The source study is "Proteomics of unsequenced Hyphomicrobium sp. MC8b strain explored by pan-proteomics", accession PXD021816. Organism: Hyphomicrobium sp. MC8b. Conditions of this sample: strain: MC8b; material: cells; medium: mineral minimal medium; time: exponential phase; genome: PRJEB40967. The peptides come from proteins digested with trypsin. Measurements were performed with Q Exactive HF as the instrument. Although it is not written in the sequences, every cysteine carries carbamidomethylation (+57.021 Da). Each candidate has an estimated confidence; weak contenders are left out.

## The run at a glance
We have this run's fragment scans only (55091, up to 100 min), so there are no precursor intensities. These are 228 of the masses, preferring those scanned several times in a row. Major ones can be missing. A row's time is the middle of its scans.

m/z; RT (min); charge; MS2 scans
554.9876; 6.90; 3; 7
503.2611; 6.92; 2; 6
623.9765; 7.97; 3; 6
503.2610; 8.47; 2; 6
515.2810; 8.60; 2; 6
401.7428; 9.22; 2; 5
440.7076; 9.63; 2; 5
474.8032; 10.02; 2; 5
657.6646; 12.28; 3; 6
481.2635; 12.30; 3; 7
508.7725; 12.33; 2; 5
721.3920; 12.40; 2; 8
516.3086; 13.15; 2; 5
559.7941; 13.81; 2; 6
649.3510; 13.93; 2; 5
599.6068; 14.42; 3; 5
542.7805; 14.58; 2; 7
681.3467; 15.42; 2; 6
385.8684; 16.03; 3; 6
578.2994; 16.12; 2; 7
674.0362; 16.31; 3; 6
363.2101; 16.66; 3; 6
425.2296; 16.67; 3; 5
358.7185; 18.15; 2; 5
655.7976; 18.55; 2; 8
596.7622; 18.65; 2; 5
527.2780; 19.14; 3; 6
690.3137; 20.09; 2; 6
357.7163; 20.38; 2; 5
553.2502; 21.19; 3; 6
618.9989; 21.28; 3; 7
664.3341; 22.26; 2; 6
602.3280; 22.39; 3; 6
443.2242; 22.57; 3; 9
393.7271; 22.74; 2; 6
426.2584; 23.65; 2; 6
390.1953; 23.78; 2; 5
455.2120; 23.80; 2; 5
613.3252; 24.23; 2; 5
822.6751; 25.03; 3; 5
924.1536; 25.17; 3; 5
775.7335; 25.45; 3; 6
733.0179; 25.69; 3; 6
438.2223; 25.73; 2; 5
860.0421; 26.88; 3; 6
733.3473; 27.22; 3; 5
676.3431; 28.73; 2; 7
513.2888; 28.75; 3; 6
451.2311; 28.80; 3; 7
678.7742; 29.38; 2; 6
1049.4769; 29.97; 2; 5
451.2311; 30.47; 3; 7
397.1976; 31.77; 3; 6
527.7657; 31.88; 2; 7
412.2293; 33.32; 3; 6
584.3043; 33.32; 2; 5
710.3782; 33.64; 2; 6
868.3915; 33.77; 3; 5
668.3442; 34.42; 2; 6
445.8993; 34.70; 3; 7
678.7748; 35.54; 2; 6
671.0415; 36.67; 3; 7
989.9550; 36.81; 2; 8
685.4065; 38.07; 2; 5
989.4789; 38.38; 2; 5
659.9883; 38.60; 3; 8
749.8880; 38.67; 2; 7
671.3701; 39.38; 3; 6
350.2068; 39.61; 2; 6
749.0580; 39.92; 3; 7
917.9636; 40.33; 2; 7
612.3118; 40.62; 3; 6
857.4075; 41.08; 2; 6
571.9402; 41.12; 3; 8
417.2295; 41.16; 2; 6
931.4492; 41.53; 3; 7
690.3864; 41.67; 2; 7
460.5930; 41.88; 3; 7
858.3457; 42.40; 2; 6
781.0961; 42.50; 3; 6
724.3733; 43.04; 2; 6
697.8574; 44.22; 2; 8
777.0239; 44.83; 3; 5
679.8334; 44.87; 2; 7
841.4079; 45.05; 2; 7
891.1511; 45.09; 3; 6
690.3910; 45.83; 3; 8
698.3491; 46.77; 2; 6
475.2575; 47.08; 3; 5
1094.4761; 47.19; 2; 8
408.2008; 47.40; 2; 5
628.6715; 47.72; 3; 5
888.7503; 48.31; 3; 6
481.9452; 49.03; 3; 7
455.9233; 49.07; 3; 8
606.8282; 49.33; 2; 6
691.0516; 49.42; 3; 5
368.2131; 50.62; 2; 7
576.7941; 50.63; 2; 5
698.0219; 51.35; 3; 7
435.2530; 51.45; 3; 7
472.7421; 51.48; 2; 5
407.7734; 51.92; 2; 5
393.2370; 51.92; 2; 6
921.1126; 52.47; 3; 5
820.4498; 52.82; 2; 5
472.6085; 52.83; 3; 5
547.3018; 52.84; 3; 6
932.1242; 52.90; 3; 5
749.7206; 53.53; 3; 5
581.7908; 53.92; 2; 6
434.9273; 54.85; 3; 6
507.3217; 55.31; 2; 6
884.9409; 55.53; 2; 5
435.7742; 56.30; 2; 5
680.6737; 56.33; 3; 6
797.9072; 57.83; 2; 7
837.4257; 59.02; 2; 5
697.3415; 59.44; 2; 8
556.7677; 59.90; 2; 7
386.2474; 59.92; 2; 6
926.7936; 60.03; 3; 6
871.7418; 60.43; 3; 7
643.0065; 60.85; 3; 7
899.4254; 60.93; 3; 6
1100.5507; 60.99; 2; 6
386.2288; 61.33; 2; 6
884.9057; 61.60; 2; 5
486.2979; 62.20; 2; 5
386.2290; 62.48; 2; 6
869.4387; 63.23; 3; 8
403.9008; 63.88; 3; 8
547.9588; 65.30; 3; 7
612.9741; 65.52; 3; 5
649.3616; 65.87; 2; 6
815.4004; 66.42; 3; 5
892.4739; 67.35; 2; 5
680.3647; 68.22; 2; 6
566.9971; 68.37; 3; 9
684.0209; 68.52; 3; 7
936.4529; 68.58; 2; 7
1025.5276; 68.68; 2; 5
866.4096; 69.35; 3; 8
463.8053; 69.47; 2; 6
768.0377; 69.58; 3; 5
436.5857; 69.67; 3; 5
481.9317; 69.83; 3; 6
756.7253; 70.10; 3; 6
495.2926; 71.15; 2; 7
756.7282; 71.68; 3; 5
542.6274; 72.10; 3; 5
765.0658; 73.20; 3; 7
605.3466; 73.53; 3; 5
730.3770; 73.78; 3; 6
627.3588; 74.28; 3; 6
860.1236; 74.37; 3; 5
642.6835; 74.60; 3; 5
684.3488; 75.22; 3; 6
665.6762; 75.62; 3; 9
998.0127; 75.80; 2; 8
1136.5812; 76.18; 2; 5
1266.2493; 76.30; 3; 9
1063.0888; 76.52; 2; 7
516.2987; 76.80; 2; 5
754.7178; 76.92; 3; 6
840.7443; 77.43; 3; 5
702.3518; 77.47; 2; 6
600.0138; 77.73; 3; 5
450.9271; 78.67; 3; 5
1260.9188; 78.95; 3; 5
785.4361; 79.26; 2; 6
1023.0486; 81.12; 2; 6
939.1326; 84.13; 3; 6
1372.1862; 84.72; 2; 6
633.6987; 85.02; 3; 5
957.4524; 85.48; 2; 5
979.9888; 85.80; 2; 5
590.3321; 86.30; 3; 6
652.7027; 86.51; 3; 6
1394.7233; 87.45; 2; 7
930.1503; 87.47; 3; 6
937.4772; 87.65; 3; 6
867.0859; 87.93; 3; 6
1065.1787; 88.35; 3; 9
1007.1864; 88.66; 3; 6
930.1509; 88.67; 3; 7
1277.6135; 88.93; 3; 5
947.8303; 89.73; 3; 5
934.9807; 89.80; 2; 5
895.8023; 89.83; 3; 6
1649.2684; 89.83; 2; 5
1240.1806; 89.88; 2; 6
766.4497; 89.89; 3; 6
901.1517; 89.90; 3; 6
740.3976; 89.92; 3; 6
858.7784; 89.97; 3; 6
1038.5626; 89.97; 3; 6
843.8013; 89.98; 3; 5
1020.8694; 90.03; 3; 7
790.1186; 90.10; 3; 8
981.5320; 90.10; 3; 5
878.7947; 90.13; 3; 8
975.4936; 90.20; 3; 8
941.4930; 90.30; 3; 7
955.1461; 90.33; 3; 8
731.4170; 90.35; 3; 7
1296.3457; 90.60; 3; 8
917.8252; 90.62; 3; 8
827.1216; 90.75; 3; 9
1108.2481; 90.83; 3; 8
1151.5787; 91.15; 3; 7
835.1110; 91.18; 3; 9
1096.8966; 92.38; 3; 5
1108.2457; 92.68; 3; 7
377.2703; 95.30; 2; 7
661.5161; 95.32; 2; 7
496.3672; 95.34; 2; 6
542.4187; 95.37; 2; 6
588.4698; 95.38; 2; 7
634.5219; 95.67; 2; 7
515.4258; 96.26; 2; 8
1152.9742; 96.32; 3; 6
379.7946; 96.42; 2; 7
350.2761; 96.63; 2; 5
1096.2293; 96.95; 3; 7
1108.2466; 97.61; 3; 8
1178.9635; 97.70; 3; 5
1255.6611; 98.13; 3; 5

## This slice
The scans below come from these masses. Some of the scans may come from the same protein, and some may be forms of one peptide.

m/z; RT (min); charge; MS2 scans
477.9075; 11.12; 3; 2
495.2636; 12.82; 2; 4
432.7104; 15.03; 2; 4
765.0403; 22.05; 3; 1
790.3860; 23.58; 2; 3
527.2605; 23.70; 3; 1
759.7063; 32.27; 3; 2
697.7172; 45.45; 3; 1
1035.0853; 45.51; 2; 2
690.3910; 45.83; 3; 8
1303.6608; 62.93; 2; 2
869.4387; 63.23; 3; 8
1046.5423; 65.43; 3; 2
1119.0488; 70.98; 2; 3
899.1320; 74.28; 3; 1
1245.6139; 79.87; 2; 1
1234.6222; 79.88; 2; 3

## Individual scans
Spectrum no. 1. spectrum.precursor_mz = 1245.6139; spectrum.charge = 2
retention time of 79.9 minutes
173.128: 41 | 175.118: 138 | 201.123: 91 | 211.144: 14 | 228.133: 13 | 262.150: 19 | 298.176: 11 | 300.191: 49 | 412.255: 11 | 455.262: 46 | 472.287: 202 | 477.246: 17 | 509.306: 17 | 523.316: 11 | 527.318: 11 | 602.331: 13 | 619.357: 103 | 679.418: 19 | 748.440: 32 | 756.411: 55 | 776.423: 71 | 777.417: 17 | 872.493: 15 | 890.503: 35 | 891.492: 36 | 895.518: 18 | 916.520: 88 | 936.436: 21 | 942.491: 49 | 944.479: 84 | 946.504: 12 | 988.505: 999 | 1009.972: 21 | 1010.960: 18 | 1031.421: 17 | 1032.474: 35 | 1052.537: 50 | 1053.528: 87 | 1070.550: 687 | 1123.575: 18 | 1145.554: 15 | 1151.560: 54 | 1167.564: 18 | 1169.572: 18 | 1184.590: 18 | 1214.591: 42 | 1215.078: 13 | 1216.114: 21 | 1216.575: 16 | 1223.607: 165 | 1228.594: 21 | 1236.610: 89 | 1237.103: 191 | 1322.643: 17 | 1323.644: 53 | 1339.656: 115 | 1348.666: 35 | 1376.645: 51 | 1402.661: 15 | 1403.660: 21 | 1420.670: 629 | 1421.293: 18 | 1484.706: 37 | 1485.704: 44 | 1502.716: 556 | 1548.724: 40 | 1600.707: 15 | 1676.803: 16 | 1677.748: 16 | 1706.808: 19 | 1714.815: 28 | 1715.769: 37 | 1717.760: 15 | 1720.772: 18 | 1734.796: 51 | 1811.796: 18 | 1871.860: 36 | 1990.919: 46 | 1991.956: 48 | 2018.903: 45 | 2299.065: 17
Top hit: no reliable match

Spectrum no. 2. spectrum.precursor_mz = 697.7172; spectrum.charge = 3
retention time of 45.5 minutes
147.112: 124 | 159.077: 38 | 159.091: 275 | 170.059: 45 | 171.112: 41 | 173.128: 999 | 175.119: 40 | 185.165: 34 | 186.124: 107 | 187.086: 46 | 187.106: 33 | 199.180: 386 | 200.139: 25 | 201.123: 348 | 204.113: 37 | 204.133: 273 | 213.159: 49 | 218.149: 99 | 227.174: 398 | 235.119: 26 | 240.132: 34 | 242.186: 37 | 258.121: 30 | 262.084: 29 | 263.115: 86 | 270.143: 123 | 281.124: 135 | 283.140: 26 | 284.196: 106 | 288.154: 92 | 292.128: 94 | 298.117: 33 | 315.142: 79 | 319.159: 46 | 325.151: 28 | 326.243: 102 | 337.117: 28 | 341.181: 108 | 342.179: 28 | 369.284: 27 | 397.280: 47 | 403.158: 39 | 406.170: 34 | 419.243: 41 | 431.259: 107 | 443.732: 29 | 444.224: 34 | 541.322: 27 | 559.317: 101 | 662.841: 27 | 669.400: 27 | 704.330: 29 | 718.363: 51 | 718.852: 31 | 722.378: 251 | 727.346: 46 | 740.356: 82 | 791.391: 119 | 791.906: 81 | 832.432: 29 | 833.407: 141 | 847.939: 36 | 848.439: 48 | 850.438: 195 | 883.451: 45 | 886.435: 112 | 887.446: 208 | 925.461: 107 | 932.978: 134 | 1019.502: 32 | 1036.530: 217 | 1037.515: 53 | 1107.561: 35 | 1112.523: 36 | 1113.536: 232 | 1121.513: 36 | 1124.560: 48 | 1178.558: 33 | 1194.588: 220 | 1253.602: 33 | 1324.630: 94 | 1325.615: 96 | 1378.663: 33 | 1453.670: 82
Top hit: ILVALKEAEAQGKGAASLDGK plus a sodium ion in place of a proton (+21.982 Da), site not determined
Estimated probability: 0.90
Source protein: Beta-methylmalyl-CoA/L-malyl-CoA lyase (SAMN04488557_3113, A0A1I7NRV7, Hyphomicrobium facile)
Labelled peaks: {"y(1)": 147.112, "y(2)-H2O": 186.124, "y(2)-NH3": 187.106, "a(2)": 199.180, "y(2)": 204.133, "b(2)": 227.174, "int. LVA": 284.196, "b(3)": 326.243, "a(4)": 369.284, "b(4)": 397.280, "y(15)(2+)": 727.346, "y(8)": 740.356, "y(16)(2+)": 791.391, "y(17)(2+)": 847.939, "y(17)(2+) isotope": 848.439, "y(9)-H2O": 850.438, "y(18)(2+)": 883.451, "y(10)": 925.461, "y(19)(2+)": 932.978, "y(12)": 1124.560, "y(13)": 1253.602, "y(14)": 1324.630, "y(15)": 1453.670}

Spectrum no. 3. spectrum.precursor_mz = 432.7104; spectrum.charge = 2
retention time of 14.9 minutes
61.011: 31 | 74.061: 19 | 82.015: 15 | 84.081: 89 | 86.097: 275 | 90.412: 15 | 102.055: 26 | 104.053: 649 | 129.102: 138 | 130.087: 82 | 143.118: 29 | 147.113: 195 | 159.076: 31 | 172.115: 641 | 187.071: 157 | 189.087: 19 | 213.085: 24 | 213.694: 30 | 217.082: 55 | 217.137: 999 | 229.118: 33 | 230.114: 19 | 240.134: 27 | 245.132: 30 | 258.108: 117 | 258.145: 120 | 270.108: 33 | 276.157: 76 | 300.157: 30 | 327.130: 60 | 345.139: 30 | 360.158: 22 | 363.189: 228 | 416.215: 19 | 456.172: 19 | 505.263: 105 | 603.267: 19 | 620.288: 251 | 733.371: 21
Top hit: MIDAASEK
Estimated probability: 0.99
Source protein: Beta-methylmalyl-CoA/L-malyl-CoA lyase (SAMN04488557_3113, A0A1I7NRV7, Hyphomicrobium facile)
Labelled peaks: {"immonium K-NH3": 84.081, "immonium L/I": 86.097, "immonium E": 102.055, "immonium M": 104.053, "y(1)-H2O": 129.102, "y(1)-NH3": 130.087, "y(1)": 147.113, "int. AS": 159.076, "int. DA": 187.071, "int. SE-CO": 189.087, "int. SE": 217.082, "a(2)": 217.137, "int. ID": 229.118, "int. AAS": 230.114, "b(2)": 245.132, "int. DAA": 258.108, "y(2)-H2O": 258.145, "y(2)": 276.157, "int. IDA": 300.157, "int. DAAS": 345.139, "b(3)": 360.158, "y(3)": 363.189, "y(4)-H2O": 416.215, "y(5)": 505.263, "y(6)-NH3": 603.267, "y(6)": 620.288, "y(7)": 733.371}

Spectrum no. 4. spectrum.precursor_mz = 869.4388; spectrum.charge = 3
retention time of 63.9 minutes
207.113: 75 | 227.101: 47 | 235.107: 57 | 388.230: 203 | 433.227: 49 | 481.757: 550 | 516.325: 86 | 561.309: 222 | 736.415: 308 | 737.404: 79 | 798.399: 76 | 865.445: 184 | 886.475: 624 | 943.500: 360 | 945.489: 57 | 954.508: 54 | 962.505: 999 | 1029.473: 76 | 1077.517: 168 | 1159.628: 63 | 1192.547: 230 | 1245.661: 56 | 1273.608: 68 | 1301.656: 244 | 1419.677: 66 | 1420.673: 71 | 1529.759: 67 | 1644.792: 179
Top hit: no reliable match

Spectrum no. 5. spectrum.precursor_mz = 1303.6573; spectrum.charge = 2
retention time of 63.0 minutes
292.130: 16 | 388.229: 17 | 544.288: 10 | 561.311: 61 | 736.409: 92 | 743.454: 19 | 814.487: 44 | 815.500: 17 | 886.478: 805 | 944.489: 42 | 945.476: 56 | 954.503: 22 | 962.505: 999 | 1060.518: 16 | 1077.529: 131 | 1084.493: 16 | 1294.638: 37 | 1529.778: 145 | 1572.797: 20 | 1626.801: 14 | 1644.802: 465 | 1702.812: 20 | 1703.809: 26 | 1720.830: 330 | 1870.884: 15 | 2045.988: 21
Top hit: no peptide assigned

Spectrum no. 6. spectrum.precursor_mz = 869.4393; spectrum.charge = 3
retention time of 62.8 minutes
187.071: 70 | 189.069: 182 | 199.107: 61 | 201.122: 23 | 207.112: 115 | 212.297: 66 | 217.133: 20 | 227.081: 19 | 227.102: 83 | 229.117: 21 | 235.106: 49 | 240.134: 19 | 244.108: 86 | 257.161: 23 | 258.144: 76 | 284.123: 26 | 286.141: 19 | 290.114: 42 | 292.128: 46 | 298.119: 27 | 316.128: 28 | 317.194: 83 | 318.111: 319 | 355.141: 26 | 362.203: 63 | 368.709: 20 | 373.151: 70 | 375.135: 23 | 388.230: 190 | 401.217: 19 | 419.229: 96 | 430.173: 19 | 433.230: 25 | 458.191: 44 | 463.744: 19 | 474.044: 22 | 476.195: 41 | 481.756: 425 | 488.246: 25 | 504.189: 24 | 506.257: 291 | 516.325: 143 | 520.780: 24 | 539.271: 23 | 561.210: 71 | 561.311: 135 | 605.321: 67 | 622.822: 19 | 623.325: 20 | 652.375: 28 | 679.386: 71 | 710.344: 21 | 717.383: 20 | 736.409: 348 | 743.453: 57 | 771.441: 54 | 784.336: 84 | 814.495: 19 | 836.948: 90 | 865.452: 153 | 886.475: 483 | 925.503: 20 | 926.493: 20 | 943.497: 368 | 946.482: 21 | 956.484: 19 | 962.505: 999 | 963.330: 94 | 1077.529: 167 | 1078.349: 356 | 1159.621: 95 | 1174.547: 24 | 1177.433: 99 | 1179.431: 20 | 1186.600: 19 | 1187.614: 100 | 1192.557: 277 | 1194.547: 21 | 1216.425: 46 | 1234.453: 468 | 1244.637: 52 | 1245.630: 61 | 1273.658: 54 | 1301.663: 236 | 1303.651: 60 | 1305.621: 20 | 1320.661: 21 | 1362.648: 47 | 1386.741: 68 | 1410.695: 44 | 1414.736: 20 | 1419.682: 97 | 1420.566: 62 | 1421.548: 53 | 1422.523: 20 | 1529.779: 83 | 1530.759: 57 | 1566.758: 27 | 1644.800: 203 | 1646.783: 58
Top hit: unknown

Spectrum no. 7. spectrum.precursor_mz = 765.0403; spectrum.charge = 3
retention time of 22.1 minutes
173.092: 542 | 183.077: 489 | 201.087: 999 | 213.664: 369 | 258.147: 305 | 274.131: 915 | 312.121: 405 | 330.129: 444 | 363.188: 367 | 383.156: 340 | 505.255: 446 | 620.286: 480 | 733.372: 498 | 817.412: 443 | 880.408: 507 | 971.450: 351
Compared with scan 3, this peptide measures about 1428.69 Da heavier. Shared peaks include scan 3's y(3), y(6) and y(7).
Top hit: EAEAQGKGAASLDGKM(+15.99)IDAASEK
Estimated probability: 0.90
Source protein: Beta-methylmalyl-CoA/L-malyl-CoA lyase (SAMN04488557_3113, A0A1I7NRV7, Hyphomicrobium facile)
Labelled peaks: {"a(2)": 173.092, "b(2)-H2O": 183.077, "b(2)": 201.087, "y(2)-H2O": 258.147, "b(3)-H2O": 312.121, "b(3)": 330.129, "y(3)": 363.188, "b(4)-H2O": 383.156, "y(6)": 620.286, "y(7)": 733.372, "y(8)": 880.408}

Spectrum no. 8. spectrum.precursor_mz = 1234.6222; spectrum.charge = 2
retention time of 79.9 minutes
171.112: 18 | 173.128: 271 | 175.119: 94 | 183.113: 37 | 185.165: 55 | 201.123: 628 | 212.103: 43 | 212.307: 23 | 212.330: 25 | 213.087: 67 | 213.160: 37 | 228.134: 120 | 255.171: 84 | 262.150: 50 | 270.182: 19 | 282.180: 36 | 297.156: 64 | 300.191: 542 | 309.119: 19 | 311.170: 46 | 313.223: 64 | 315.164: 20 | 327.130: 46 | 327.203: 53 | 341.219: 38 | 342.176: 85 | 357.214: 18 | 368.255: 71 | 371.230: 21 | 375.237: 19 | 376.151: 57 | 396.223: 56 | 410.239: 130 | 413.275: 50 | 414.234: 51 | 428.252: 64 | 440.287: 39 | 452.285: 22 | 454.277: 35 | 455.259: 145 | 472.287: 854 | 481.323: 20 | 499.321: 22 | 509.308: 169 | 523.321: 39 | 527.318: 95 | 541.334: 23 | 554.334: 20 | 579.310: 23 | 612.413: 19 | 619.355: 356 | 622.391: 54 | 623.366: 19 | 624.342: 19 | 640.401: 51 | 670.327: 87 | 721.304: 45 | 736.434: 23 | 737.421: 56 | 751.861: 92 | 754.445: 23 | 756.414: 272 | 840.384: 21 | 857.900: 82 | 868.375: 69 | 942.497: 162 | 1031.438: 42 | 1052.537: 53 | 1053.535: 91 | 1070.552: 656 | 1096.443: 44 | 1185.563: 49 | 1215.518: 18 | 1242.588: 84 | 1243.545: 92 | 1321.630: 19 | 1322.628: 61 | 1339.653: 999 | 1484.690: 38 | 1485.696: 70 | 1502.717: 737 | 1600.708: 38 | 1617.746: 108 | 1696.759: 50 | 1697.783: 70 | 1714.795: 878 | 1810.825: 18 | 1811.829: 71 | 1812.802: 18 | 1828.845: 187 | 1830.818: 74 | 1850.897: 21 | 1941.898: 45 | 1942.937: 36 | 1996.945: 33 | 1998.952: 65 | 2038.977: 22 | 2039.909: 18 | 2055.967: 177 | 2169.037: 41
Top hit: TVVIGGLNPDYPGDQWHFPLSR
Estimated probability: 0.99
Source protein: Beta-methylmalyl-CoA/L-malyl-CoA lyase (SAMN04488557_3113, A0A1I7NRV7, Hyphomicrobium facile)
Labelled peaks: {"int. IG": 171.112, "a(2)": 173.128, "y(1)": 175.119, "b(2)-H2O": 183.113, "int. VI-CO": 185.165, "b(2)": 201.123, "int. NP": 212.103, "int. PD": 213.087, "int. VI": 213.160, "int. LN": 228.134, "y(2)": 262.150, "int. VIG": 270.182, "b(3)-H2O": 282.180, "b(3)": 300.191, "int. NPD": 327.130, "int. VIGG": 327.203, "int. IGGL": 341.219, "int. GGLN": 342.176, "y(3)": 375.237, "int. PDY": 376.151, "b(4)": 413.275, "b(5)-H2O": 452.285, "y(4)-H2O": 454.277, "y(4)-NH3": 455.259, "y(4)": 472.287, "a(6)": 499.321, "b(6)-H2O": 509.308, "b(6)": 527.318, "y(5)": 619.355, "b(7)-H2O": 622.391, "b(7)": 640.401, "y(11)(2+)": 670.327, "int. PGDQWH": 721.304, "b(8)-H2O": 736.434, "b(8)-NH3": 737.421, "y(12)(2+)": 751.861, "b(8)": 754.445, "y(6)": 756.414, "y(14)(2+)": 857.900, "y(7)": 942.497, "y(8)-H2O": 1052.537, "y(8)": 1070.552, "y(10)": 1242.588, "y(11)-H2O": 1321.630, "y(11)-NH3": 1322.628, "y(11)": 1339.653, "y(12)-NH3": 1485.696, "y(12)": 1502.717, "y(13)-NH3": 1600.708, "y(13)": 1617.746, "y(14)": 1714.795, "y(15)-H2O": 1810.825, "y(15)": 1828.845, "b(18)": 1996.945, "y(17)": 1998.952, "y(18)": 2055.967, "y(19)": 2169.037}

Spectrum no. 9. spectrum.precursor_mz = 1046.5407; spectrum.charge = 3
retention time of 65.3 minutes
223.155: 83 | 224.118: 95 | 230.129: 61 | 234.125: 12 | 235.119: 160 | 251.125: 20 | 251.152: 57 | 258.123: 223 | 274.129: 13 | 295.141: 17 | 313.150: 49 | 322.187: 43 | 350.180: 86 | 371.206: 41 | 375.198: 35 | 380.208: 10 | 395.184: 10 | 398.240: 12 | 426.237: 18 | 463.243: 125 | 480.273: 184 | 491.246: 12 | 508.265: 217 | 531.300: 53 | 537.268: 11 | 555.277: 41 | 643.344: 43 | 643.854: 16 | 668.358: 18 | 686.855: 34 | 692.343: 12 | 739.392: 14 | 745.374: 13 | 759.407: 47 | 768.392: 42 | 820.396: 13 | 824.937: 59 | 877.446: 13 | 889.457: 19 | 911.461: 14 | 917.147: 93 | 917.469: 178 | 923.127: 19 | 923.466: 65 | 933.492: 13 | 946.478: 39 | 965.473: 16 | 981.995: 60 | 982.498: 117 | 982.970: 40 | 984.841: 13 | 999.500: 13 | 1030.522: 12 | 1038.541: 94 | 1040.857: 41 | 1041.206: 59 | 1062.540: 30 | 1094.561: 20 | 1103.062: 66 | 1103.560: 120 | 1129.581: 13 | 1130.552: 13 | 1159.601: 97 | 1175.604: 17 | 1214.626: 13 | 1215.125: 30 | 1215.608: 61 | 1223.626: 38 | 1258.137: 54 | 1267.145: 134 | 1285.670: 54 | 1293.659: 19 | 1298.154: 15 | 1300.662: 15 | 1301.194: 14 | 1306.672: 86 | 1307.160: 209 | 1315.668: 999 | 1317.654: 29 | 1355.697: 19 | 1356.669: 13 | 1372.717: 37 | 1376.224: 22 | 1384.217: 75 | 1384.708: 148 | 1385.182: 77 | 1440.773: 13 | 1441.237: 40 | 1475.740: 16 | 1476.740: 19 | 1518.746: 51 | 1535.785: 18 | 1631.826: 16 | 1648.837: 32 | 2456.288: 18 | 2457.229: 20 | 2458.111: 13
Top hit: none found

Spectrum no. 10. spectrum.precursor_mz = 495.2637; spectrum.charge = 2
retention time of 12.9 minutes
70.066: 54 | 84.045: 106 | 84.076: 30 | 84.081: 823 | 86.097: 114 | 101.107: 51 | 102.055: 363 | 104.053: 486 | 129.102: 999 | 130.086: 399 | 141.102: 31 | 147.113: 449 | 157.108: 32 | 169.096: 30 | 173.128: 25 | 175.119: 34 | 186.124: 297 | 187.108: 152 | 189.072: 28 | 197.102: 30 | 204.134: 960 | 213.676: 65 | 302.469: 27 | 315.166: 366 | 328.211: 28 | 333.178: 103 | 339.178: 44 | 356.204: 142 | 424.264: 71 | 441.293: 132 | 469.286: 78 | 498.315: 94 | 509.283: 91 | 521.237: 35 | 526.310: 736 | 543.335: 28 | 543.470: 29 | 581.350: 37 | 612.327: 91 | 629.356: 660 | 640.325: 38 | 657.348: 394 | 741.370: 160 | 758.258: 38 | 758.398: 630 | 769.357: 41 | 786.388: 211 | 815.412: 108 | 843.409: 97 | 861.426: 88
Top hit: RGAALGMEGK
Estimated probability: 0.99
Source protein: Beta-methylmalyl-CoA/L-malyl-CoA lyase (SAMN04488557_3113, A0A1I7NRV7, Hyphomicrobium facile)
Labelled peaks: {"immonium E-H2O": 84.045, "immonium K-NH3": 84.081, "immonium L/I": 86.097, "immonium K": 101.107, "immonium E": 102.055, "immonium M": 104.053, "y(1)-H2O": 129.102, "y(1)-NH3": 130.086, "y(1)": 147.113, "y(2)-H2O": 186.124, "y(2)-NH3": 187.108, "b(2)-NH3": 197.102, "y(2)": 204.134, "y(3)-H2O": 315.166, "a(4)": 328.211, "y(3)": 333.178, "b(4)-NH3": 339.178, "b(4)": 356.204, "a(5)": 441.293, "b(5)": 469.286, "a(6)": 498.315, "b(6)-NH3": 509.283, "y(5)": 521.237, "b(6)": 526.310, "a(7)": 629.356, "b(7)-NH3": 640.325, "b(7)": 657.348, "a(8)": 758.398, "b(8)-NH3": 769.357, "b(8)": 786.388, "y(9)-H2O": 815.412, "b(9)": 843.409}

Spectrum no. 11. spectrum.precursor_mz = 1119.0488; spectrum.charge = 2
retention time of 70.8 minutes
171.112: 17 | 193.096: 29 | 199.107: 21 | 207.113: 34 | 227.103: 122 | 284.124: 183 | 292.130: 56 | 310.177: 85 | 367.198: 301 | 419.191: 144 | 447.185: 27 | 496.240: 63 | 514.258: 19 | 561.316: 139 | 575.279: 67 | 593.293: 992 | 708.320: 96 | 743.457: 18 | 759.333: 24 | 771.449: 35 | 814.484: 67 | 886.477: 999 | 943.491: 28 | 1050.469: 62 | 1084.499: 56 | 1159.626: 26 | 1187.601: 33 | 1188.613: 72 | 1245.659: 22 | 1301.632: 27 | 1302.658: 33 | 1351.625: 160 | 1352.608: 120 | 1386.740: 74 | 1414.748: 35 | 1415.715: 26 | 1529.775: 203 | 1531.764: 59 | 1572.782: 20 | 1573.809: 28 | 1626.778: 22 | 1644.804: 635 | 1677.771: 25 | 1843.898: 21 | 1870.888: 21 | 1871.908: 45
Top hit: unidentified

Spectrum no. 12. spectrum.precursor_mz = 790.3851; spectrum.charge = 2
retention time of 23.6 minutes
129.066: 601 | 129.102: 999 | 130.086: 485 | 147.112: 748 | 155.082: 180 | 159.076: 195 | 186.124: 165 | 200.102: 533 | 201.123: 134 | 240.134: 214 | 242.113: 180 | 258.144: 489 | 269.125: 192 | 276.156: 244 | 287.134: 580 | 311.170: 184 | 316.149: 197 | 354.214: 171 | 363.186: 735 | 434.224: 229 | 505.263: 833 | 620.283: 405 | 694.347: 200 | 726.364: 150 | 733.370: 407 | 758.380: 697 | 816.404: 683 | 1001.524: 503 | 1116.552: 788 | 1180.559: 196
Against scan 7, the neutral mass is about 713.34 Da lighter. Recurring here: scan 7's y(3), y(6) and y(7).
Top hit: GAASLDGKM(+15.99)IDAASEK
Estimated probability: 0.99
Source protein: Beta-methylmalyl-CoA/L-malyl-CoA lyase (SAMN04488557_3113, A0A1I7NRV7, Hyphomicrobium facile)
Labelled peaks: {"b(2)": 129.066, "y(1)-H2O": 129.102, "y(1)-NH3": 130.086, "y(1)": 147.112, "int. AS": 159.076, "int. GK": 186.124, "b(3)": 200.102, "int. SL": 201.123, "y(2)-H2O": 258.144, "b(4)-H2O": 269.125, "y(2)": 276.156, "b(4)": 287.134, "int. SLD": 316.149, "y(3)": 363.186, "y(4)": 434.224, "y(5)": 505.263, "y(6)": 620.283, "y(14)(2+)": 726.364, "y(7)": 733.370, "p-CH4SO(2+)": 758.380, "y(8)-CH4SO": 816.404, "y(10)-CH4SO": 1001.524, "y(11)-CH4SO": 1116.552, "y(11)": 1180.559}

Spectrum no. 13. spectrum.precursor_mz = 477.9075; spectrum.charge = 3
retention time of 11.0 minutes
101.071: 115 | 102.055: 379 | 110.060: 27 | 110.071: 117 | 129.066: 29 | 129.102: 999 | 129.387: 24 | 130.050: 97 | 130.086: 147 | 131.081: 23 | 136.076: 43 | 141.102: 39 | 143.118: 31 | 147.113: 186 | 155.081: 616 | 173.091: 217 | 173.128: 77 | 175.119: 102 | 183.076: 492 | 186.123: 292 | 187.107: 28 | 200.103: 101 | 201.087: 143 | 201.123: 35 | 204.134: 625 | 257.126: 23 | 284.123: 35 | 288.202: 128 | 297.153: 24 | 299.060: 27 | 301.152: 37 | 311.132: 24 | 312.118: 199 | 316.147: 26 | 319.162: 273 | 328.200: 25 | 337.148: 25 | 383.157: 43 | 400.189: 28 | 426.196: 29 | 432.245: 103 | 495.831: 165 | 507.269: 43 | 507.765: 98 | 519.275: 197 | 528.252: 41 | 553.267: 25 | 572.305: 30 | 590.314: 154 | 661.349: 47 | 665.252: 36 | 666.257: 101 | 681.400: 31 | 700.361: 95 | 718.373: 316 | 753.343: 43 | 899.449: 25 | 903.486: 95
Top hit: EAEAQGKGAASLDGK
Estimated probability: 0.99
Source protein: Beta-methylmalyl-CoA/L-malyl-CoA lyase (SAMN04488557_3113, A0A1I7NRV7, Hyphomicrobium facile)
Labelled peaks: {"immonium Q": 101.071, "a(1)": 102.055, "int. GA": 129.066, "y(1)-H2O": 129.102, "y(1)-NH3": 130.086, "y(1)": 147.113, "a(2)": 173.091, "int. SL-CO": 173.128, "b(2)-H2O": 183.076, "y(2)-H2O": 186.123, "y(2)-NH3": 187.107, "int. AQ": 200.103, "b(2)": 201.087, "int. SL": 201.123, "y(2)": 204.134, "int. AQG": 257.126, "y(3)-H2O": 301.152, "b(3)-H2O": 312.118, "int. SLD": 316.147, "y(3)": 319.162, "int. KGAA": 328.200, "b(4)-H2O": 383.157, "y(4)": 432.245, "y(11)-H2O(2+)": 507.269, "y(11)-NH3(2+)": 507.765, "y(5)": 519.275, "y(6)-H2O": 572.305, "y(6)": 590.314, "y(7)": 661.349, "y(8)-H2O": 700.361, "y(8)": 718.373, "y(10)": 903.486}

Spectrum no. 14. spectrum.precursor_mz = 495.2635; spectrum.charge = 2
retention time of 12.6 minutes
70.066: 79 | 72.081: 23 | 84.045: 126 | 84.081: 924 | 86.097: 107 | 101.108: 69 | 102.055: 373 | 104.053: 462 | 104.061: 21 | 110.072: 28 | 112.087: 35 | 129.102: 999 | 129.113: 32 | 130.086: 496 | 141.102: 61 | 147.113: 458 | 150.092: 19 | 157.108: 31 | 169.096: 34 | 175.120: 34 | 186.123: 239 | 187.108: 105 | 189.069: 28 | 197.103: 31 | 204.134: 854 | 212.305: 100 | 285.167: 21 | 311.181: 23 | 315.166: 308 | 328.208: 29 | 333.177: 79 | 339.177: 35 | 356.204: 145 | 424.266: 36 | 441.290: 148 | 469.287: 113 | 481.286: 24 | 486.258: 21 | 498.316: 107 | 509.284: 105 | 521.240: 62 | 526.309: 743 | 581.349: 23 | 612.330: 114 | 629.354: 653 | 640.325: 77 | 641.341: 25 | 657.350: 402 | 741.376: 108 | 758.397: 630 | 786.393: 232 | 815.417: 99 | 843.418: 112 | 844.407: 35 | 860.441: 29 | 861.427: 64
The same precursor as scan 10 and at about the same time. Recurring here: scan 10's b(6), b(7), b(8), b(9), y(1), y(2), y(3) and y(5).
Top hit: RGAALGMEGK
Estimated probability: 0.99
Source protein: Beta-methylmalyl-CoA/L-malyl-CoA lyase (SAMN04488557_3113, A0A1I7NRV7, Hyphomicrobium facile)
Labelled peaks: {"immonium E-H2O": 84.045, "immonium K-NH3": 84.081, "immonium L/I": 86.097, "immonium K": 101.108, "immonium E": 102.055, "immonium M": 104.053, "immonium R-NH3": 112.087, "y(1)-H2O": 129.102, "a(1)": 129.113, "y(1)-NH3": 130.086, "y(1)": 147.113, "y(2)-H2O": 186.123, "y(2)-NH3": 187.108, "int. GM": 189.069, "b(2)-NH3": 197.103, "y(2)": 204.134, "b(3)": 285.167, "y(3)-H2O": 315.166, "a(4)": 328.208, "y(3)": 333.177, "b(4)-NH3": 339.177, "b(4)": 356.204, "a(5)": 441.290, "b(5)": 469.287, "p-H2O(2+)": 486.258, "a(6)": 498.316, "b(6)-NH3": 509.284, "y(5)": 521.240, "b(6)": 526.309, "a(7)": 629.354, "b(7)-NH3": 640.325, "b(7)": 657.350, "a(8)": 758.397, "b(8)": 786.393, "a(9)": 815.417, "b(9)": 843.418}

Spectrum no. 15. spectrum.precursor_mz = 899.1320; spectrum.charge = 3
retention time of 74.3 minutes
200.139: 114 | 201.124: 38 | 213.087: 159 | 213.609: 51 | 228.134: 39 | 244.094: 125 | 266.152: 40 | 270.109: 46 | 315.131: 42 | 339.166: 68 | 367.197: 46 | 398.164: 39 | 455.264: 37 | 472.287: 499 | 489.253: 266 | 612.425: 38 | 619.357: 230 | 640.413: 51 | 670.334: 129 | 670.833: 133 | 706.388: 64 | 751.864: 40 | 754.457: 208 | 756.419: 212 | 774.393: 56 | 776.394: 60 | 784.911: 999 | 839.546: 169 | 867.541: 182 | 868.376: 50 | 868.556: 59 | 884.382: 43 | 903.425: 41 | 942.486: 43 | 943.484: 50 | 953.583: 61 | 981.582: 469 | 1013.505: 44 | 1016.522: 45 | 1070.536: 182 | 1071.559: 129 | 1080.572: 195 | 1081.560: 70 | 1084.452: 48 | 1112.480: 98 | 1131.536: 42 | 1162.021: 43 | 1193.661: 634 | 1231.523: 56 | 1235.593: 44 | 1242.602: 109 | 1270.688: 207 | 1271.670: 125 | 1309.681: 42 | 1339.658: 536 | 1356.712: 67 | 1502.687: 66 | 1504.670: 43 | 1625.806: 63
Compared with scan 8, this peptide measures about 227.14 Da heavier. Shared peaks include scan 8's y(5), y(6), y(7), y(8), y(10), y(11), y(11)(2+) and y(12)(2+). Moved by the same mass: scan 8's b(4) to 640.413 (b(6) here), b(6) to 754.457 (b(8) here), b(7) to 867.541 (b(9) here), b(8) to 981.582 (b(10) here).
Top hit: ARTVVIGGLNPDYPGDQWHFPLSR
Estimated probability: 0.99
Source protein: Beta-methylmalyl-CoA/L-malyl-CoA lyase (SAMN04488557_3113, A0A1I7NRV7, Hyphomicrobium facile)
Labelled peaks: {"int. TV": 201.124, "int. PD": 213.087, "y(4)-NH3(2+)": 228.134, "int. DQ": 244.094, "int. PGD": 270.109, "int. PGDQ": 398.164, "y(4)-NH3": 455.264, "y(4)": 472.287, "y(5)": 619.357, "b(6)": 640.413, "y(11)(2+)": 670.334, "y(11)(2+) isotope": 670.833, "y(12)(2+)": 751.864, "b(8)": 754.457, "y(6)": 756.419, "a(9)": 839.546, "b(9)": 867.541, "y(7)": 942.486, "y(7) isotope": 943.484, "a(10)": 953.583, "b(10)": 981.582, "y(8)": 1070.536, "b(12)": 1193.661, "y(10)": 1242.602, "y(11)": 1339.658, "b(13)": 1356.712, "b(16)": 1625.806}

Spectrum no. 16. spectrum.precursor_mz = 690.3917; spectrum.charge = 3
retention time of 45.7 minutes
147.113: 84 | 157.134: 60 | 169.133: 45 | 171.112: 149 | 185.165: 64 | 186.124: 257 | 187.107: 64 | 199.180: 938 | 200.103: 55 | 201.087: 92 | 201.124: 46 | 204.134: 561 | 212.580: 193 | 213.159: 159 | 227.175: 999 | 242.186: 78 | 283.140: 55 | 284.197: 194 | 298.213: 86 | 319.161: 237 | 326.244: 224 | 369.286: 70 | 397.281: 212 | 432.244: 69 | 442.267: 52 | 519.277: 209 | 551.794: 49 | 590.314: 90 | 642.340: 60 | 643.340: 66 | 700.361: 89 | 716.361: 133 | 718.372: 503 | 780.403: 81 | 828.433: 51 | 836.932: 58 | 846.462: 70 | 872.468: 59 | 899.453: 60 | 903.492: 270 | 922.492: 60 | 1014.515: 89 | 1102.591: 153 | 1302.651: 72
Against scan 2, this peptide measures about 21.98 Da lighter. The peaks in common include scan 2's b(2), b(3), b(4), y(1) and y(2). Shifted by that mass, divided by the ion's charge: scan 2's y(8) to 718.372, y(10) to 903.492, y(12) to 1102.591, y(14) to 1302.651, y(15)(2+) to 716.361.
Top hit: ILVALKEAEAQGKGAASLDGK
Estimated probability: 0.99
Source protein: Beta-methylmalyl-CoA/L-malyl-CoA lyase (SAMN04488557_3113, A0A1I7NRV7, Hyphomicrobium facile)
Labelled peaks: {"y(1)": 147.113, "int. VA": 171.112, "int. LV-CO": 185.165, "y(2)-H2O": 186.124, "y(2)-NH3": 187.107, "a(2)": 199.180, "int. AQ": 200.103, "int. EA": 201.087, "int. SL": 201.124, "y(2)": 204.134, "int. LV": 213.159, "b(2)": 227.175, "int. LK": 242.186, "int. LVA": 284.197, "y(3)": 319.161, "b(3)": 326.244, "a(4)": 369.286, "b(4)": 397.281, "y(4)": 432.244, "int. ALKE": 442.267, "y(5)": 519.277, "y(12)(2+)": 551.794, "y(6)": 590.314, "y(7)-H2O": 643.340, "y(8)-H2O": 700.361, "y(15)(2+)": 716.361, "y(8)": 718.372, "y(16)(2+)": 780.403, "y(17)-NH3(2+)": 828.433, "y(9)": 846.462, "y(18)(2+)": 872.468, "y(10)": 903.492, "y(11)-NH3": 1014.515, "y(12)": 1102.591, "y(14)": 1302.651}

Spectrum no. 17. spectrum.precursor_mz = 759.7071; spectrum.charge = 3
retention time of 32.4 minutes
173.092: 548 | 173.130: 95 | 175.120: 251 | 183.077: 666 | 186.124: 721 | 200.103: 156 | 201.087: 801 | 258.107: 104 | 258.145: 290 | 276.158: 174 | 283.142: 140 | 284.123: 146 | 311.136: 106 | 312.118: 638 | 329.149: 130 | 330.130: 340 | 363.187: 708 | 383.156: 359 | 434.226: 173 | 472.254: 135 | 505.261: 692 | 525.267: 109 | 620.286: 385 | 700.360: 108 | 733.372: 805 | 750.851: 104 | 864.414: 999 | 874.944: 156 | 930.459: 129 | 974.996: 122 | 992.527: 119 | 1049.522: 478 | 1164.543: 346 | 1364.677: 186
Relative to scan 7, this peptide measures about 16.00 Da lighter. Shared peaks include that scan's b(2), b(3), y(3), y(6) and y(7). Moved by the same mass: scan 7's y(8) to 864.414.
Top hit: EAEAQGKGAASLDGKMIDAASEK
Estimated probability: 0.99
Source protein: Beta-methylmalyl-CoA/L-malyl-CoA lyase (SAMN04488557_3113, A0A1I7NRV7, Hyphomicrobium facile)
Labelled peaks: {"a(2)": 173.092, "b(2)-H2O": 183.077, "int. GK": 186.124, "int. AQ": 200.103, "b(2)": 201.087, "int. DAA": 258.107, "y(2)-H2O": 258.145, "y(2)": 276.158, "b(3)-H2O": 312.118, "b(3)": 330.130, "y(3)": 363.187, "b(4)-H2O": 383.156, "y(4)": 434.226, "y(5)": 505.261, "y(10)(2+)": 525.267, "y(6)": 620.286, "y(7)": 733.372, "y(8)": 864.414, "y(18)(2+)": 874.944, "y(19)-NH3(2+)": 930.459, "y(10)": 1049.522, "y(11)": 1164.543, "y(13)": 1364.677}

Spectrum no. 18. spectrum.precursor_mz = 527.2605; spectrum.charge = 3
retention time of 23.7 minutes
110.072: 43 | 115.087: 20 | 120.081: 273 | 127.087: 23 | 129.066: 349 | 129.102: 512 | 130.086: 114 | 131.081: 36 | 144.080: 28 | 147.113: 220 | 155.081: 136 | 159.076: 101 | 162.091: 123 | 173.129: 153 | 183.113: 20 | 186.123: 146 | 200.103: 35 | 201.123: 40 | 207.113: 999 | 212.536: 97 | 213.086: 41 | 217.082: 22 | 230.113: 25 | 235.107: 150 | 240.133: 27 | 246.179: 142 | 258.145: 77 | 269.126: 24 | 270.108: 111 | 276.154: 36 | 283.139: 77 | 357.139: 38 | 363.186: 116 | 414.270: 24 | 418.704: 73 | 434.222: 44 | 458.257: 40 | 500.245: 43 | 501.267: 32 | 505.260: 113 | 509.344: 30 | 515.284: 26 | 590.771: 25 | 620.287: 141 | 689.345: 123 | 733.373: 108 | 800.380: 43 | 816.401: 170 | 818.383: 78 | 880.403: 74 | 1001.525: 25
Same neutral mass as scan 12, at another charge and at about the same time. Shared peaks include that scan's b(3), y(1), y(2), y(3), y(4), y(5), y(6) and y(7).
Top hit: GAASLDGKM(+15.99)IDAASEK
Estimated probability: 0.99
Source protein: Beta-methylmalyl-CoA/L-malyl-CoA lyase (SAMN04488557_3113, A0A1I7NRV7, Hyphomicrobium facile)
Labelled peaks: {"b(2)": 129.066, "y(1)-H2O": 129.102, "y(1)-NH3": 130.086, "y(1)": 147.113, "b(3)": 200.103, "int. AAS": 230.113, "y(2)-H2O": 258.145, "b(4)-H2O": 269.126, "y(2)": 276.154, "y(3)": 363.186, "y(4)": 434.222, "y(5)": 505.260, "y(11)(2+)": 590.771, "y(6)": 620.287, "y(7)": 733.373, "y(8)-CH4SO": 816.401, "y(8)": 880.403, "y(10)-CH4SO": 1001.525}
Further peaks fit a co-eluting peptide: SFESSGPDVK, 2+, precursor 526.75. Ions: b(2) 235.107, y(2) 246.179, y(4) 458.257, y(5) 515.284, y(7) 689.345, y(8) 818.383

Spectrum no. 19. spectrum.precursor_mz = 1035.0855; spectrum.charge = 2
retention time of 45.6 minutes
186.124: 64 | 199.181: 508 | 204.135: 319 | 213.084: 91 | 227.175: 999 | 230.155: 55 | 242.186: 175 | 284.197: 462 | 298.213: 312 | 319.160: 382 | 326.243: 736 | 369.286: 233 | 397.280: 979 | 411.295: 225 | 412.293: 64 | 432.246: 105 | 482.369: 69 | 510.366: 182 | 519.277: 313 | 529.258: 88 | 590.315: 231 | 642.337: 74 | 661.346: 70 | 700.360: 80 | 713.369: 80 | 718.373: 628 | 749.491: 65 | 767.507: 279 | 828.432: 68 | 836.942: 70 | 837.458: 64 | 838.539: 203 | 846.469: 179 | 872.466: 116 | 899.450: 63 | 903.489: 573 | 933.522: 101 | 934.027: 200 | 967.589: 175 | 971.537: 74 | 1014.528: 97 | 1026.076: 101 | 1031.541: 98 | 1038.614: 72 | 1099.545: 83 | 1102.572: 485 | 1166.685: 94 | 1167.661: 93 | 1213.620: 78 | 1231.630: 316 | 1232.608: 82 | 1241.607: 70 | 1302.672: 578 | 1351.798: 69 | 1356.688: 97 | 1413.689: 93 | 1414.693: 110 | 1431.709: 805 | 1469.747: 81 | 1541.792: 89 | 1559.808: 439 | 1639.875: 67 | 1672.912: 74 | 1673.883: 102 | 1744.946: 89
The same neutral mass as scan 16, in a different charge state and at about the same time. The peaks in common include scan 16's y(5), y(6), y(8), y(9), y(10), y(12), y(14) and y(18)(2+).
Top hit: ILVALKEAEAQGKGAASLDGK
Estimated probability: 0.99
Source protein: Beta-methylmalyl-CoA/L-malyl-CoA lyase (SAMN04488557_3113, A0A1I7NRV7, Hyphomicrobium facile)
Labelled peaks: {"y(2)-H2O": 186.124, "a(2)": 199.181, "y(2)": 204.135, "b(2)": 227.175, "int. LK": 242.186, "int. LVA": 284.197, "y(3)": 319.160, "b(3)": 326.243, "a(4)": 369.286, "b(4)": 397.280, "int. VALK": 412.293, "y(4)": 432.246, "a(5)": 482.369, "b(5)": 510.366, "y(5)": 519.277, "y(6)": 590.315, "y(7)": 661.346, "y(8)-H2O": 700.360, "y(8)": 718.373, "b(7)-H2O": 749.491, "b(7)": 767.507, "y(17)-NH3(2+)": 828.432, "y(17)(2+)": 836.942, "b(8)": 838.539, "y(9)": 846.469, "y(18)(2+)": 872.466, "y(10)": 903.489, "b(19)(2+)": 933.522, "b(19)(2+) isotope": 934.027, "b(9)": 967.589, "y(11)-NH3": 1014.528, "p-H2O(2+)": 1026.076, "y(11)": 1031.541, "b(10)": 1038.614, "y(12)": 1102.572, "b(11)": 1166.685, "y(13)-H2O": 1213.620, "y(13)": 1231.630, "y(14)": 1302.672, "b(13)": 1351.798, "y(15)-H2O": 1413.689, "y(15)-NH3": 1414.693, "y(15)": 1431.709, "y(16)-H2O": 1541.792, "y(16)": 1559.808}

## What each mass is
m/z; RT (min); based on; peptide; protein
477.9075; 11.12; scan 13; EAEAQGKGAASLDGK; Beta-methylmalyl-CoA/L-malyl-CoA lyase (A0A1I7NRV7)
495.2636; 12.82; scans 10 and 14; RGAALGMEGK; Beta-methylmalyl-CoA/L-malyl-CoA lyase (A0A1I7NRV7)
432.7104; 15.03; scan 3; MIDAASEK; Beta-methylmalyl-CoA/L-malyl-CoA lyase (A0A1I7NRV7)
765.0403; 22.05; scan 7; EAEAQGKGAASLDGKM(+15.99)IDAASEK; Beta-methylmalyl-CoA/L-malyl-CoA lyase (A0A1I7NRV7)
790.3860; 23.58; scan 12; GAASLDGKM(+15.99)IDAASEK; Beta-methylmalyl-CoA/L-malyl-CoA lyase (A0A1I7NRV7)
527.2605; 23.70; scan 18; GAASLDGKM(+15.99)IDAASEK; Beta-methylmalyl-CoA/L-malyl-CoA lyase (A0A1I7NRV7)
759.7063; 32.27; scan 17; EAEAQGKGAASLDGKMIDAASEK; Beta-methylmalyl-CoA/L-malyl-CoA lyase (A0A1I7NRV7)
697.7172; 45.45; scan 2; ILVALKEAEAQGKGAASLDGK, carrying a sodium ion in place of a proton (+21.982 Da) at an undetermined site; Beta-methylmalyl-CoA/L-malyl-CoA lyase (A0A1I7NRV7)
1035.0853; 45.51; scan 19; ILVALKEAEAQGKGAASLDGK; Beta-methylmalyl-CoA/L-malyl-CoA lyase (A0A1I7NRV7)
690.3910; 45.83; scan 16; ILVALKEAEAQGKGAASLDGK; Beta-methylmalyl-CoA/L-malyl-CoA lyase (A0A1I7NRV7)
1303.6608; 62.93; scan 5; unassigned; -
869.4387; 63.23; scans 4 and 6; unassigned; -
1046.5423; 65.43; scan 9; unassigned; -
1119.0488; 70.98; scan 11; unassigned; -
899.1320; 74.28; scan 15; ARTVVIGGLNPDYPGDQWHFPLSR; Beta-methylmalyl-CoA/L-malyl-CoA lyase (A0A1I7NRV7)
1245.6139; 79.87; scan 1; unassigned; -
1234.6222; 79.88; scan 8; TVVIGGLNPDYPGDQWHFPLSR; Beta-methylmalyl-CoA/L-malyl-CoA lyase (A0A1I7NRV7)

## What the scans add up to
- Scans 2, 3, 7, 8, 10, 12, 13, 14, 15, 16, 17, 18 and 19: 8 peptides of Beta-methylmalyl-CoA/L-malyl-CoA lyase (SAMN04488557_3113, A0A1I7NRV7, Hyphomicrobium facile). These scans cover residues 177-200, 232-241 and 269-297 of its 318 residues.